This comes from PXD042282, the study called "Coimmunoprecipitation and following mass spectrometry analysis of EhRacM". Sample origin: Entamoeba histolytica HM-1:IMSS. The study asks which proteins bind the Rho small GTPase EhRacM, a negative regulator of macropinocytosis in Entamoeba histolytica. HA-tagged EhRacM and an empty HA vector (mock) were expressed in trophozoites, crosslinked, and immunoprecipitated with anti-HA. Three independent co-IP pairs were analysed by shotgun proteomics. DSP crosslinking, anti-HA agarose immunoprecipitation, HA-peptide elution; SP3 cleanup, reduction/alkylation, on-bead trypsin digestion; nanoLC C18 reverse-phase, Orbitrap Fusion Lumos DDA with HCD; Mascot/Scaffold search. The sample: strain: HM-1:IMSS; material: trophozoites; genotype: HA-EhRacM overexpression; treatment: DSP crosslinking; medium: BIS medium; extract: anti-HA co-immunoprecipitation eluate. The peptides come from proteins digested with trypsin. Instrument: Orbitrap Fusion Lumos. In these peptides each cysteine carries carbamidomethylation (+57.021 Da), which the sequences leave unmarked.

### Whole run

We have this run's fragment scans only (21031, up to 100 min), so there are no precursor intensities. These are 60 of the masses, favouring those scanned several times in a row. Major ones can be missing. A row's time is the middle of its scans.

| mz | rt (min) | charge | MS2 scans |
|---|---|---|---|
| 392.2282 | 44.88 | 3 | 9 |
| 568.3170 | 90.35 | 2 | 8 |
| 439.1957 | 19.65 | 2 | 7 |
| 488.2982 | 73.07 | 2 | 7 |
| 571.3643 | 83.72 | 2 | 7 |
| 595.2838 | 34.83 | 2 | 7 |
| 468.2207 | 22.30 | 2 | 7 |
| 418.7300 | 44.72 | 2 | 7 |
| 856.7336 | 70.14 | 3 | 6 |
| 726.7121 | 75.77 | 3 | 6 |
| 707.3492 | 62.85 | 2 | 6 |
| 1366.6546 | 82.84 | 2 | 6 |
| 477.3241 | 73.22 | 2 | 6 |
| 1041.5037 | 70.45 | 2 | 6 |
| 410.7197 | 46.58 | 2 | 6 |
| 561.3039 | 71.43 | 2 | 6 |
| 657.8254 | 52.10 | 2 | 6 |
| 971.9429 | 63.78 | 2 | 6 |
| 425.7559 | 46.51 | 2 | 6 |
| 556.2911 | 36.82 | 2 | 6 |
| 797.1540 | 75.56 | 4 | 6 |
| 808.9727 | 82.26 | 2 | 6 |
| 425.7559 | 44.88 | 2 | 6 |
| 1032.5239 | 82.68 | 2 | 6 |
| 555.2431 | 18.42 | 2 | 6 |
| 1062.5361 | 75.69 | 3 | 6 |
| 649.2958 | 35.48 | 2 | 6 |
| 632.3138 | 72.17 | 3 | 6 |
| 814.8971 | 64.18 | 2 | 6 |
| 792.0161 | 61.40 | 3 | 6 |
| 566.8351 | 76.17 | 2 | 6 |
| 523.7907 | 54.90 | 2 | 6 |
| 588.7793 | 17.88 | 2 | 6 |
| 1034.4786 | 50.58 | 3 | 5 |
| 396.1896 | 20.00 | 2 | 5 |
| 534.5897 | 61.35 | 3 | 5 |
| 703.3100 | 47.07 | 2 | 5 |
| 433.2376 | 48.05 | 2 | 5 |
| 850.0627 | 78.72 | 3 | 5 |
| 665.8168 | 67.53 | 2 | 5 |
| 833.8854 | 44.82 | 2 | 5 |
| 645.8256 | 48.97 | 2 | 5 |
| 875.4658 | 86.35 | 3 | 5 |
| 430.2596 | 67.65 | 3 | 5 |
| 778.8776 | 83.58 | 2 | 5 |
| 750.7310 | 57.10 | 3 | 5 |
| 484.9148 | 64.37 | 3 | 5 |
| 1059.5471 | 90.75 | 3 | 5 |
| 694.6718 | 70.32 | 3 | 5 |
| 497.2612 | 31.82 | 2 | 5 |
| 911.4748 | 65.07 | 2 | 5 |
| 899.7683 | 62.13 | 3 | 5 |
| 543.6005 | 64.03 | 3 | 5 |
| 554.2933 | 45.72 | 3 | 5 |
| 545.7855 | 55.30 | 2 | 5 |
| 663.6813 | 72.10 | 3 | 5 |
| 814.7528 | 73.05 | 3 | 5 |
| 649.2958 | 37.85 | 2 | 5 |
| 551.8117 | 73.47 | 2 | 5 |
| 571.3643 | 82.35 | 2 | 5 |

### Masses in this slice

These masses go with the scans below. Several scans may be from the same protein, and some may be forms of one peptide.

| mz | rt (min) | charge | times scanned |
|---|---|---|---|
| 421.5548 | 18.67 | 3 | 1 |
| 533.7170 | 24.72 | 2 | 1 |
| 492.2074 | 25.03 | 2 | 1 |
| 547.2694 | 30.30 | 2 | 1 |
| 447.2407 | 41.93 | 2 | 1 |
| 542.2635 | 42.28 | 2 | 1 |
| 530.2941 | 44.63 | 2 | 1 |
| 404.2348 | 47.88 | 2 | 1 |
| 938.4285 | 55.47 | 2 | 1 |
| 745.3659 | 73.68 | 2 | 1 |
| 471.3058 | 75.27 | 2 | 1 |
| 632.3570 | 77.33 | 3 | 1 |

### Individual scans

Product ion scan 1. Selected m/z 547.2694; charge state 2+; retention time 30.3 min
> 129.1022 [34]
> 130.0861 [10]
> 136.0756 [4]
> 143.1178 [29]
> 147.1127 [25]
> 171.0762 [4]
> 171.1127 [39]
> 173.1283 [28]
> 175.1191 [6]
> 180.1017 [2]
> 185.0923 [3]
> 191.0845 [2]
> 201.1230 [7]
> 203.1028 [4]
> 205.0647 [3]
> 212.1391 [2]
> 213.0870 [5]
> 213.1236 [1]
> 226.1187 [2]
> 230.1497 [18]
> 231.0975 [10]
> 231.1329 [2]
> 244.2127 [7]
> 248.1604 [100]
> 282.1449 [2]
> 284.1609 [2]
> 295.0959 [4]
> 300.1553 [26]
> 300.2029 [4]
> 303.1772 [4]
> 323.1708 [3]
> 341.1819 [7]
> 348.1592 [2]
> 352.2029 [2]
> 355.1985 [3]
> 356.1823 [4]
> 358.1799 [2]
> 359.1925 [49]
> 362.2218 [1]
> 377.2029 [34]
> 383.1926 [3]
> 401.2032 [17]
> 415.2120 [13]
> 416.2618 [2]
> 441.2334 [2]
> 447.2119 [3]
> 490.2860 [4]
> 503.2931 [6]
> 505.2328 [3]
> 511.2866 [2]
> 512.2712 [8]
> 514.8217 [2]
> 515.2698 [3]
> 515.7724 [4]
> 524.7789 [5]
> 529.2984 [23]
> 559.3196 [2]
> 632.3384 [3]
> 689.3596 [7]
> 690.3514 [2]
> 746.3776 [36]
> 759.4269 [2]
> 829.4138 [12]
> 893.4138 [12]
Peaks accounted for:
746.3776 → y(7)
173.1283 → a(2)
415.2120 → y(8)-CH4SO(2+)
829.4138 → y(8)-CH4SO
893.4138 → y(8)
201.1230 → b(2)
689.3596 → y(6)
341.1819 → b(4)-CH4SO
503.2931 → y(4)
175.1191 → y(1)
515.7724 → parent-CH4SO(2+) isotope
303.1772 → y(2)
515.2698 → parent-CH4SO(2+)
447.2119 → y(8)(2+)
632.3384 → y(5)
348.1592 → b(3)
284.1609 → b(3)-CH4SO
416.2618 → y(3)
Possible sequences:
#1 SLM[Oxidation]GGESIQR (99%)
From: a variant or close relative of Protein kinase, putative (EHI_103810, C4LVM3)

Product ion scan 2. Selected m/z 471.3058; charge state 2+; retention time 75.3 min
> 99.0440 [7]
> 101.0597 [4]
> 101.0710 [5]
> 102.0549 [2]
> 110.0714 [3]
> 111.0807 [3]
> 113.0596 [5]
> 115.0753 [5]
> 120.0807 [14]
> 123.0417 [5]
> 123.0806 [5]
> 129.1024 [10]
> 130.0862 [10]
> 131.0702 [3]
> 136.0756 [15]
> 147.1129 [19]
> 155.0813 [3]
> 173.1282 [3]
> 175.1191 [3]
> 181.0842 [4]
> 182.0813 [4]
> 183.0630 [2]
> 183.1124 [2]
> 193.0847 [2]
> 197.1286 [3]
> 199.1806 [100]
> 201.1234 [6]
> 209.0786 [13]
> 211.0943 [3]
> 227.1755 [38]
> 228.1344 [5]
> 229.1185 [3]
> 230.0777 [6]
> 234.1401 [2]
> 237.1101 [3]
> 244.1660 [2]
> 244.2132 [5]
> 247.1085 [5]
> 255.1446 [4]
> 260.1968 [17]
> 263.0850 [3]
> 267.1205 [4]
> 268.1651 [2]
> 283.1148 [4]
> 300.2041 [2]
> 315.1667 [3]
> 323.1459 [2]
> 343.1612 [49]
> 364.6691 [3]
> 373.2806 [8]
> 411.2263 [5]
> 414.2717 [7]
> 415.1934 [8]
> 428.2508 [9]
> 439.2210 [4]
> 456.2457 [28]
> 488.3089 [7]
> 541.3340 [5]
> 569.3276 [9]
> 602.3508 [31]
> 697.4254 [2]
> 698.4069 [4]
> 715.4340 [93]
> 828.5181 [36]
Peaks accounted for:
199.1806 → a(2)
715.4340 → y(6)
343.1612 → int(LND)
227.1755 → b(2)
828.5181 → y(7)
602.3508 → y(5)
456.2457 → int(LLND)
147.1129 → y(1)
260.1968 → y(2)
129.1024 → y(1)-H2O
130.0862 → y(1)-NH3
569.3276 → b(5)
373.2806 → y(3)
488.3089 → y(4)
201.1234 → int(DL-CO)
230.0777 → int(ND)
228.1344 → int(LN)
541.3340 → a(5)
698.4069 → y(6)-NH3
229.1185 → int(DL)
697.4254 → y(6)-H2O
Possible sequences:
#1 LLLNDLLK (99%)
From: Guanine nucleotide exchange factor (EHI_049610, C4LUG2)

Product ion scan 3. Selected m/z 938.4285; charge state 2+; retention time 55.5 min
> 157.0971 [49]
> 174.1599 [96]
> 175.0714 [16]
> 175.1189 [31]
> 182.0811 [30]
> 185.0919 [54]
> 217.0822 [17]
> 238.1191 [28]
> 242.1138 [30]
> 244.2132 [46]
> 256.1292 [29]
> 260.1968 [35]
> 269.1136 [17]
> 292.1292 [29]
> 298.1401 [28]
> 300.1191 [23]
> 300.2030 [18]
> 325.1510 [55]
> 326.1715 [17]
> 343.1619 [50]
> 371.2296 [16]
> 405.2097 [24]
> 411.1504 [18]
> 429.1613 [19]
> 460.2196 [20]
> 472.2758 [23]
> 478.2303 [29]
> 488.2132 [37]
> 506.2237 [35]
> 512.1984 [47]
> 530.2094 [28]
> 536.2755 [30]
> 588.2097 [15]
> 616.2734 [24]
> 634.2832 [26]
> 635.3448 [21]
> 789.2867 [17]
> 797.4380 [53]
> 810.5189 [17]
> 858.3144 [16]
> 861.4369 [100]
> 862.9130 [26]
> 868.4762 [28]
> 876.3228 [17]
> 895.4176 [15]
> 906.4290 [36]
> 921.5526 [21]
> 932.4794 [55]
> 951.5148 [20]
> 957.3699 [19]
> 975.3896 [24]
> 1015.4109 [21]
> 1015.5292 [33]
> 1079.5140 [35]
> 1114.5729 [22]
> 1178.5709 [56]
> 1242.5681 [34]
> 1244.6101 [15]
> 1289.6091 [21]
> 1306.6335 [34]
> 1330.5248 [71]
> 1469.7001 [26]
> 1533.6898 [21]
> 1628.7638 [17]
Peaks accounted for:
861.4369 → y(7)
1178.5709 → y(10)-CH4SO
932.4794 → y(8)
325.1510 → b(4)-H2O
185.0919 → b(2)
797.4380 → y(7)-CH4SO
343.1619 → b(4)
157.0971 → a(2)
488.2132 → b(5)-H2O
906.4290 → parent-CH4SO(2+)
260.1968 → y(2)
1079.5140 → y(9)
506.2237 → b(5)
1242.5681 → y(10)
1306.6335 → y(11)-CH4SO
536.2755 → y(4)
242.1138 → b(3)
256.1292 → int(PGT)
478.2303 → a(5)
868.4762 → y(8)-CH4SO
238.1191 → int(PGT-H2O)
298.1401 → int(APE)
1469.7001 → y(12)-CH4SO
634.2832 → b(6)
616.2734 → b(6)-H2O
472.2758 → y(4)-CH4SO
1015.4109 → b(9)
635.3448 → y(5)
1533.6898 → y(12)
326.1715 → int(PEV)
371.2296 → y(3)-H2O
Possible sequences:
#1 SPGTYQYM[Oxidation]APEVM[Oxidation]ELK (99%)
From: Protein kinase, putative (EHI_103810, C4LVM3)

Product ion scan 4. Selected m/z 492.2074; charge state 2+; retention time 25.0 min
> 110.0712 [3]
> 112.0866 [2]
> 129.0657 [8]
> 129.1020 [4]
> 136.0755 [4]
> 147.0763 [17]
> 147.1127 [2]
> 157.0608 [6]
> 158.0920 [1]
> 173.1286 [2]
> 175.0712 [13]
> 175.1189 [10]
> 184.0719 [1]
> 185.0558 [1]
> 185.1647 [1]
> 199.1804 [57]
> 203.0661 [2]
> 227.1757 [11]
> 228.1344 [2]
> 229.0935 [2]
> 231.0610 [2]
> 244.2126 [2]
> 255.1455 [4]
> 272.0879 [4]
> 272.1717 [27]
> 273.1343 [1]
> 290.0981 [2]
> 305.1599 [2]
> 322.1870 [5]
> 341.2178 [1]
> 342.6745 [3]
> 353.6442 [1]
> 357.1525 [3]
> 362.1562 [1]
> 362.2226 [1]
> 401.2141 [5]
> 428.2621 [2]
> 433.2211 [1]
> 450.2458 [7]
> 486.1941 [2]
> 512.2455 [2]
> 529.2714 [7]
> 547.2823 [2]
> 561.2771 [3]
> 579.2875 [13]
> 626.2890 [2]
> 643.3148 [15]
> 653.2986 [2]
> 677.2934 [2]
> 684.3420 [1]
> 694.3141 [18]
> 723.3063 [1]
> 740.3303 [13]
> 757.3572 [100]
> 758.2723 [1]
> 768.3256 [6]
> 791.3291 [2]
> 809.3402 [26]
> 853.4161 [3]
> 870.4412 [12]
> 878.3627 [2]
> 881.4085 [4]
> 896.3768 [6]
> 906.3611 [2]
Peaks accounted for:
809.3402 → y(6)
694.3141 → y(5)
147.0763 → a(2)
175.0712 → b(2)
579.2875 → y(4)
175.1189 → y(1)
450.2458 → y(3)
896.3768 → y(7)
157.0608 → b(2)-H2O
322.1870 → y(2)
272.0879 → b(3)-H2O
561.2771 → y(4)-H2O
878.3627 → y(7)-H2O
305.1599 → y(2)-NH3
791.3291 → y(6)-H2O
290.0981 → b(3)
112.0866 → R-NH3 immonium
677.2934 → y(5)-NH3
433.2211 → y(3)-NH3
158.0920 → y(1)-NH3
Possible sequences:
#1 SSDDEQFR (99%)
From: Protein kinase, putative (EHI_103810, C4LVM3)
Probable second peptide in the scan: LINNQEPR (2+), giving b(2) 227.1757, y(2) 272.1717, b(3) 341.2178, y(3) 401.2141, y(4) 529.2714, y(5) 643.3148, y(6) 757.3572, y(7) 870.4412

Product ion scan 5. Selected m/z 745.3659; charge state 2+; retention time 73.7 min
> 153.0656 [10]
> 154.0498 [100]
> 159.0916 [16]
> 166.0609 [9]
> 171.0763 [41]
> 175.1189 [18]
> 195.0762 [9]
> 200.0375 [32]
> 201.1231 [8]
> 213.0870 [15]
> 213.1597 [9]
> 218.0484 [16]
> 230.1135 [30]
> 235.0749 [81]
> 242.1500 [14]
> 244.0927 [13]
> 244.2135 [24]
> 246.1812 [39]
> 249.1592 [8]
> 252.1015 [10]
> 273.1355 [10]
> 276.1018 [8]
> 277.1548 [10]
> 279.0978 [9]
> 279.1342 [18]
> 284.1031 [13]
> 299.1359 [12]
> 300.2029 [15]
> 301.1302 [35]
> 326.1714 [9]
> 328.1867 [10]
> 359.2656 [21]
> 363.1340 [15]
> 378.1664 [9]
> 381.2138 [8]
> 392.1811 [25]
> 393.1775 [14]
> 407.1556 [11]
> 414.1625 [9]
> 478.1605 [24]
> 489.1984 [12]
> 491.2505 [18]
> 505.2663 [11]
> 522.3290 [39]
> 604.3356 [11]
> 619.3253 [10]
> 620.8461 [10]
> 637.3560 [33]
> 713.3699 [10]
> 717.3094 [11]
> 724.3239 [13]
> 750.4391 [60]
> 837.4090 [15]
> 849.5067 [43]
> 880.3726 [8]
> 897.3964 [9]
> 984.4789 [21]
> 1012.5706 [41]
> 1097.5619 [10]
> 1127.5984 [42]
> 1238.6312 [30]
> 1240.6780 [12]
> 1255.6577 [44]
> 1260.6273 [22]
Peaks accounted for:
235.0749 → b(2)
750.4391 → y(6)
1255.6577 → y(10)
849.5067 → y(7)
1127.5984 → y(9)
171.0763 → b(2)-CH4SO
1012.5706 → y(8)
522.3290 → y(4)
246.1812 → y(2)
637.3560 → y(5)
1238.6312 → y(10)-NH3
392.1811 → int(LDY)
478.1605 → b(4)
359.2656 → y(3)
491.2505 → int(DYVL)
363.1340 → b(3)
299.1359 → b(3)-CH4SO
407.1556 → int(QDY)
505.2663 → int(LDYL)
619.3253 → y(10)-H2O(2+)
328.1867 → int(VLD)
713.3699 → parent-CH4SO(2+)
378.1664 → int(DYV)
414.1625 → b(4)-CH4SO
Possible sequences:
#1 SM[Oxidation]QDYVLDYLVK (99%)
From: Uncharacterized protein (EHI_124350, C4LZH3)

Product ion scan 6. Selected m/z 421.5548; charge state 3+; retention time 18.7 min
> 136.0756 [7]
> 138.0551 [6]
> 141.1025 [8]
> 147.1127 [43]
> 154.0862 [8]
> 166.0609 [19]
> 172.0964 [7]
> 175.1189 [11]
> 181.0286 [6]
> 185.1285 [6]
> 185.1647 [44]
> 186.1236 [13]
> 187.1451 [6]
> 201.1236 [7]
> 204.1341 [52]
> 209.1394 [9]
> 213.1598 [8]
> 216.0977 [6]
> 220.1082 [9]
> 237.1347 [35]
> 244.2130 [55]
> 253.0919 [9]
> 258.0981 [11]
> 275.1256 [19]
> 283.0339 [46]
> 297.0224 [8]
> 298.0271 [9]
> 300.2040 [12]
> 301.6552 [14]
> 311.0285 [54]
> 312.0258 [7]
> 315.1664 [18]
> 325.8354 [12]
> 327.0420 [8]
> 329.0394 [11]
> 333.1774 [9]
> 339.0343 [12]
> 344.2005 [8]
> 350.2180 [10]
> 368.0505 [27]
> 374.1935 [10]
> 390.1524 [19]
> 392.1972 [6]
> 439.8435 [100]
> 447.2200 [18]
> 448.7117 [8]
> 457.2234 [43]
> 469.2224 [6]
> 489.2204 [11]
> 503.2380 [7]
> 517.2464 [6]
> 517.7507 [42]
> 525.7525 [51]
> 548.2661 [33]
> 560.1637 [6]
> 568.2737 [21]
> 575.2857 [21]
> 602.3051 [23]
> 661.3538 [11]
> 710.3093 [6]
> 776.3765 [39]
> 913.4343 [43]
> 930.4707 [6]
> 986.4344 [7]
Peaks accounted for:
204.1341 → y(2)
525.7525 → y(9)(2+)
185.1647 → a(2)
913.4343 → y(8)
457.2234 → y(8)(2+)
147.1127 → y(1)
776.3765 → y(7)
237.1347 → int(VH)
548.2661 → y(5)
602.3051 → b(5)
575.2857 → y(10)(2+)
390.1524 → int(HHD)
275.1256 → int(HH)
447.2200 → y(4)
315.1664 → y(3)-H2O
301.6552 → b(5)(2+)
186.1236 → y(2)-H2O
661.3538 → y(6)
489.2204 → int(VHHD)
350.2180 → b(3)
374.1935 → int(VHH)
253.0919 → int(HD)
209.1394 → int(VH-CO)
333.1774 → y(3)
448.7117 → y(8)-NH3(2+)
213.1598 → b(2)
503.2380 → int(HHDI)
930.4707 → b(8)
216.0977 → int(TN)
Possible sequences:
#1 IVHHDITNEGK (99%)
From: Protein kinase, putative (EHI_103810, C4LVM3)

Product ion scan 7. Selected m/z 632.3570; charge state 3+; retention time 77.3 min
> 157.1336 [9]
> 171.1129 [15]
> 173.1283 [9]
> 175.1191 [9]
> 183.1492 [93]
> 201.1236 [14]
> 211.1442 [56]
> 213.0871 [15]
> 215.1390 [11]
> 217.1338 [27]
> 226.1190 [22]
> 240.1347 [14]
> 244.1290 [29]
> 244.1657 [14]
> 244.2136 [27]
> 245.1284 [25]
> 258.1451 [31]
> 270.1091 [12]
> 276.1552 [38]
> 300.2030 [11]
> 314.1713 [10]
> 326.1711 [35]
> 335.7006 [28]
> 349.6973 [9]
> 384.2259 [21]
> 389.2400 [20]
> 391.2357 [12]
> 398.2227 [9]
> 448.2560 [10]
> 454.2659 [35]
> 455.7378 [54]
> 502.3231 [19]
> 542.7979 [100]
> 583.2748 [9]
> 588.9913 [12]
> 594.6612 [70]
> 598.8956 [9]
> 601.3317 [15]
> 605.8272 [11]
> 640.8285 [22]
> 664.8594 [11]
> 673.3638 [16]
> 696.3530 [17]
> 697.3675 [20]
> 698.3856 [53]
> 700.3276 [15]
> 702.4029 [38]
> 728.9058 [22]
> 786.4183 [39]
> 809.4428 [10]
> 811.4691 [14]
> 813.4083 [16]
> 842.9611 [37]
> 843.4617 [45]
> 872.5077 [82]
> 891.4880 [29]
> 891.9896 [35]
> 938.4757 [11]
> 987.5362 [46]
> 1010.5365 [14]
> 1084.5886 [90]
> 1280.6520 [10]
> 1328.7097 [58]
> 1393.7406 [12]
Peaks accounted for:
542.7979 → y(10)(2+)
183.1492 → a(2)
1084.5886 → y(10)
872.5077 → y(8)
594.6612 → y(16)(3+)
1328.7097 → y(12)
211.1442 → b(2)
698.3856 → int(PLDKPF)
987.5362 → y(9)
843.4617 → y(15)(2+) isotope
786.4183 → y(14)(2+)
702.4029 → y(6)
276.1552 → y(2)
842.9611 → y(15)(2+)
454.2659 → int(PLDK)
891.9896 → y(16)(2+) isotope
326.1711 → int(PLD)
258.1451 → y(2)-H2O
891.4880 → y(16)(2+)
244.1290 → int(DK)
217.1338 → int(PF-CO)
245.1284 → int(PF)
728.9058 → y(13)(2+)
697.3675 → b(13)(2+)
389.2400 → y(3)
502.3231 → y(4)
171.1129 → int(GI)
213.0871 → int(PN[Deamidated])
811.4691 → b(7)
1393.7406 → b(13)
270.1091 → int(PN[Deamidated]G)
664.8594 → y(12)(2+)
314.1713 → int(IAE)
583.2748 → int(PN[Deamidated]GIAE)
Possible sequences:
#1 LPLDKPFPN[Deamidated]GIAELIEK (99%)
From: Protein kinase, putative (EHI_103810, C4LVM3)

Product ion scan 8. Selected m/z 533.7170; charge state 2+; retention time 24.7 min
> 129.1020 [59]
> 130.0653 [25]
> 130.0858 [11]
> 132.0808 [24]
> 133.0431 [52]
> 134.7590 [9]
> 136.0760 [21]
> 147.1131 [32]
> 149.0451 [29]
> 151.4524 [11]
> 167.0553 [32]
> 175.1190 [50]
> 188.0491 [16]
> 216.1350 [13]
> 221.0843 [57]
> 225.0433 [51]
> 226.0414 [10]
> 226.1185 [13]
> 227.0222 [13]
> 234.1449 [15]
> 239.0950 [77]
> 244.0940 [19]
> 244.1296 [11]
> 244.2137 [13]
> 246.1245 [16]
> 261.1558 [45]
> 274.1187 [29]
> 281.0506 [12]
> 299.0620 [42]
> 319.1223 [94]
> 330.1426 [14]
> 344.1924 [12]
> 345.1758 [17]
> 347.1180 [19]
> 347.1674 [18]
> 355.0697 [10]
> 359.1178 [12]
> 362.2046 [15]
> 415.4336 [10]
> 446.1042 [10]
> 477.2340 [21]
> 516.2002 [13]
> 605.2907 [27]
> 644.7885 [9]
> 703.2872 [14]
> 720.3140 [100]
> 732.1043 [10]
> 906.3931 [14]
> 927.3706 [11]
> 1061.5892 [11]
Peaks accounted for:
720.3140 → y(6)
319.1223 → a(2)
129.1020 → y(1)-H2O
133.0431 → a(1)
147.1131 → y(1)
605.2907 → y(5)
477.2340 → y(4)
347.1180 → b(2)
345.1758 → y(3)-NH3
362.2046 → y(3)
234.1449 → y(2)
906.3931 → y(7)
703.2872 → y(6)-NH3
216.1350 → y(2)-H2O
359.1178 → int(DQD)
344.1924 → y(3)-H2O
130.0858 → y(1)-NH3
Possible sequences:
#1 CWDQDQSK (99%)
From: Protein kinase, putative (EHI_103810, C4LVM3)

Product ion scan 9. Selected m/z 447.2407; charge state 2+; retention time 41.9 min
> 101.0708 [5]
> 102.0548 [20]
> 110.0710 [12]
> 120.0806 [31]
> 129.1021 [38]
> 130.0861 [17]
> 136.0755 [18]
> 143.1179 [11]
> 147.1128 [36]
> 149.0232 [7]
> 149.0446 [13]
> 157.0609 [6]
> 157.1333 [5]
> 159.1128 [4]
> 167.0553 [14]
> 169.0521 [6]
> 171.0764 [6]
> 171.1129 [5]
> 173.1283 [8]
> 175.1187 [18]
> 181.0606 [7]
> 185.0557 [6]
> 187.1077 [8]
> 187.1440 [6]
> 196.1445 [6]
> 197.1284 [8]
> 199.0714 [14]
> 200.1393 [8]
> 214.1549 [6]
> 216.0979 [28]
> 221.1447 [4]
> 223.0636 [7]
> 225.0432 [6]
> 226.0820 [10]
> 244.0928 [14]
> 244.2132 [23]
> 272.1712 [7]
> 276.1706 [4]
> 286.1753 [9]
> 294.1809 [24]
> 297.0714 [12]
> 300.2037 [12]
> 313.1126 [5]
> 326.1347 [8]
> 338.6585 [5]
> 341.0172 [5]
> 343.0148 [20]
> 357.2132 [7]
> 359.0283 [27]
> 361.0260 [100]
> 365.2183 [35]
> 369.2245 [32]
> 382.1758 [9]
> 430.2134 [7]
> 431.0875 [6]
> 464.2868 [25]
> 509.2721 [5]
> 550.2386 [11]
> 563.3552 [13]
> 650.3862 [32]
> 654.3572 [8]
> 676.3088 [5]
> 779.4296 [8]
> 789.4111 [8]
Peaks accounted for:
129.1021 → y(1)-H2O
147.1128 → y(1)
365.2183 → y(3)
650.3862 → y(6)
120.0806 → F immonium
216.0979 → a(2)
464.2868 → y(4)
294.1809 → y(2)
102.0548 → E immonium
130.0861 → y(1)-NH3
244.0928 → b(2)
563.3552 → y(5)
226.0820 → b(2)-H2O
286.1753 → int(SVV)
779.4296 → y(7)
357.2132 → int(SVVA)
313.1126 → b(3)-H2O
276.1706 → y(2)-H2O
Possible sequences:
#1 NESVVAFK (99%)
From: Protein kinase, putative (EHI_103810, C4LVM3)

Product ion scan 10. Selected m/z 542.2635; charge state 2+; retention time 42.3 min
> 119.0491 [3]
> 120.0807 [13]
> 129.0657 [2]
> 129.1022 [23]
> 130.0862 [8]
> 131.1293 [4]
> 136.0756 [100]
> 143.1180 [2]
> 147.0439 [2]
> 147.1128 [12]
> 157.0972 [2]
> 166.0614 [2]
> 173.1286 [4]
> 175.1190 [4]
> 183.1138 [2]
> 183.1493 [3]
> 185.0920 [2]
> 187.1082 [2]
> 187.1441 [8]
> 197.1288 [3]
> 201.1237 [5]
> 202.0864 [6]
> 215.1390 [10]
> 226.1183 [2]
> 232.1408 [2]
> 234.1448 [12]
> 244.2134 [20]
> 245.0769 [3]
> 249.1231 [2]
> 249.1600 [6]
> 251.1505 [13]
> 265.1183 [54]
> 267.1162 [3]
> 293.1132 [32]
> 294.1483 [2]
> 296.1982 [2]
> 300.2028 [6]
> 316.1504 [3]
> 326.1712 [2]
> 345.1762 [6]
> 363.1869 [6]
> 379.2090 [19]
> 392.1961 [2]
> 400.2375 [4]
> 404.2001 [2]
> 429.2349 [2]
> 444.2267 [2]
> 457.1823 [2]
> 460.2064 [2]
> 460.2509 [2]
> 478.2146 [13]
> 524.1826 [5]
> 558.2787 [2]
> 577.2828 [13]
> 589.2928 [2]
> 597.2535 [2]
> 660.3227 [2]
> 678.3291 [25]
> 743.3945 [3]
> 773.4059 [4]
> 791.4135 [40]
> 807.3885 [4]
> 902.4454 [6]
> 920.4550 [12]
Peaks accounted for:
136.0756 → Y immonium
265.1183 → a(2)
791.4135 → y(7)
293.1132 → b(2)
678.3291 → y(6)
129.1022 → y(1)-H2O
478.2146 → y(4)
577.2828 → y(5)
147.1128 → y(1)
234.1448 → y(2)
920.4550 → y(8)
215.1390 → int(LT)
130.0862 → y(1)-NH3
187.1441 → int(LT-CO)
363.1869 → y(3)
345.1762 → y(3)-H2O
902.4454 → y(8)-H2O
201.1237 → int(TV)
773.4059 → y(7)-H2O
173.1286 → int(TV-CO)
316.1504 → int(TVD)
245.0769 → int(DE)
197.1288 → int(LT-H2O)
429.2349 → int(LTVD)
183.1138 → int(TV-H2O)
660.3227 → y(6)-H2O
460.2064 → y(4)-H2O
Possible sequences:
#1 YELTVDESK (99%)
From: Protein kinase, putative (EHI_103810, C4LVM3)

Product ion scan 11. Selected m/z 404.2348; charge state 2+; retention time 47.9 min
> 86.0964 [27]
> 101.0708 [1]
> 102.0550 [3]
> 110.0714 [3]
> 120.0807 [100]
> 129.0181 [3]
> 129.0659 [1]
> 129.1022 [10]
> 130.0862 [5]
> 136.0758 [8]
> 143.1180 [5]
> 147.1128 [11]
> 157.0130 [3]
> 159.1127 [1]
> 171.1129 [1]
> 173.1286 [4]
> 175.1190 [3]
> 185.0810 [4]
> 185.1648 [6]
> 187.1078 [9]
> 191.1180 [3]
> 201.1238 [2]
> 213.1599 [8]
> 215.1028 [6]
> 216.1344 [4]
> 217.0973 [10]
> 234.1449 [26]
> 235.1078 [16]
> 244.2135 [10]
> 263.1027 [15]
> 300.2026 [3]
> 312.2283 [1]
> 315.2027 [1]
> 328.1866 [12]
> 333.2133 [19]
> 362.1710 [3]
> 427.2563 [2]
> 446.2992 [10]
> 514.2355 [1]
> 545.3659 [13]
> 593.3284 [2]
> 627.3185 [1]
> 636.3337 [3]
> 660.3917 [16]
Peaks accounted for:
120.0807 → F immonium
86.0964 → L/I immonium
234.1449 → y(2)
333.2133 → y(3)
660.3917 → y(6)
235.1078 → a(2)
263.1027 → b(2)
545.3659 → y(5)
328.1866 → int(DVI)
147.1128 → y(1)
129.1022 → y(1)-H2O
446.2992 → y(4)
187.1078 → int(VS)
213.1599 → int(VI)
215.1028 → int(DV)
185.1648 → int(VI-CO)
130.0862 → y(1)-NH3
216.1344 → y(2)-H2O
362.1710 → b(3)
427.2563 → int(DVIV)
312.2283 → int(VIV)
315.2027 → y(3)-H2O
159.1127 → int(VS-CO)
Possible sequences:
#1 FDVIVSK (99%)
From: Protein kinase, putative (EHI_103810, C4LVM3)

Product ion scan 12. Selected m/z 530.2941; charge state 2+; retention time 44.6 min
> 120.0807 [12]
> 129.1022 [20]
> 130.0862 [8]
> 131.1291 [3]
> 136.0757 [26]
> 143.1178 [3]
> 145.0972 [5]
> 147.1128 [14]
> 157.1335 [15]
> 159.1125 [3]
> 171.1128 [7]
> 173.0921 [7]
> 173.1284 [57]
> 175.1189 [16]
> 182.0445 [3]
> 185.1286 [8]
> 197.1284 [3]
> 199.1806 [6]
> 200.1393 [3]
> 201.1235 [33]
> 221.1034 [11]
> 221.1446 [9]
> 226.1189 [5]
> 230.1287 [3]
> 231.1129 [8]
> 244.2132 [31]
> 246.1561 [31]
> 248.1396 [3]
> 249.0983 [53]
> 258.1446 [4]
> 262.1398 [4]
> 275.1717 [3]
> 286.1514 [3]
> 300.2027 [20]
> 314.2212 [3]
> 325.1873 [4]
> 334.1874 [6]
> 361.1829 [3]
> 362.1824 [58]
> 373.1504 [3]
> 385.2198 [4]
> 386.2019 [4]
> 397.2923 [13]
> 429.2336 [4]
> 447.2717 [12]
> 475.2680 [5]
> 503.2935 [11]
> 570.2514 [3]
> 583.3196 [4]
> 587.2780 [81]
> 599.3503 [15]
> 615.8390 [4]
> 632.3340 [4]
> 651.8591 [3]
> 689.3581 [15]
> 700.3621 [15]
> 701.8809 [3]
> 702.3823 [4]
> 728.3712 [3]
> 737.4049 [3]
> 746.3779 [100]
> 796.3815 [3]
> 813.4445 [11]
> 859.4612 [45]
Peaks accounted for:
746.3779 → y(7)
173.1284 → a(2)
859.4612 → y(8)
201.1235 → b(2)
175.1189 → y(1)
689.3581 → y(6)
503.2935 → y(4)
632.3340 → y(5)
728.3712 → y(7)-H2O
286.1514 → y(2)-NH3
Possible sequences:
#1 SLIGGESIQR (99%)
From: Protein kinase, putative (EHI_103810, C4LVM3)

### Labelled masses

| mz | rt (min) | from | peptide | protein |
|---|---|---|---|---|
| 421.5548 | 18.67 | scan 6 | IVHHDITNEGK | Protein kinase, putative (C4LVM3) |
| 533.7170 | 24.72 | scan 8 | CWDQDQSK | Protein kinase, putative (C4LVM3) |
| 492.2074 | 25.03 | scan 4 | SSDDEQFR | Protein kinase, putative (C4LVM3) |
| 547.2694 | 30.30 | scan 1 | SLM[Oxidation]GGESIQR | a variant or close relative of Protein kinase, putative (C4LVM3) |
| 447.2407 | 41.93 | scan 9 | NESVVAFK | Protein kinase, putative (C4LVM3) |
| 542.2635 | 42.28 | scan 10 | YELTVDESK | Protein kinase, putative (C4LVM3) |
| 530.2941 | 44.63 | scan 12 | SLIGGESIQR | Protein kinase, putative (C4LVM3) |
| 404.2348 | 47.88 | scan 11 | FDVIVSK | Protein kinase, putative (C4LVM3) |
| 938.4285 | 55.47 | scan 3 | SPGTYQYM[Oxidation]APEVM[Oxidation]ELK | Protein kinase, putative (C4LVM3) |
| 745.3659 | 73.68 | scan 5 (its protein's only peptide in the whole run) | SM[Oxidation]QDYVLDYLVK | Uncharacterized protein (C4LZH3) (rests on one peptide) |
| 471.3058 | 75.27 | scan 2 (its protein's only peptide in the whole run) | LLLNDLLK | Guanine nucleotide exchange factor (C4LUG2) (rests on one peptide) |
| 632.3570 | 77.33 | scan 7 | LPLDKPFPN[Deamidated]GIAELIEK | Protein kinase, putative (C4LVM3) |

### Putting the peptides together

- Scans 1, 3, 4, 6, 7, 8, 9, 10, 11 and 12: 10 peptides of Protein kinase, putative (EHI_103810, C4LVM3) or of its close relatives.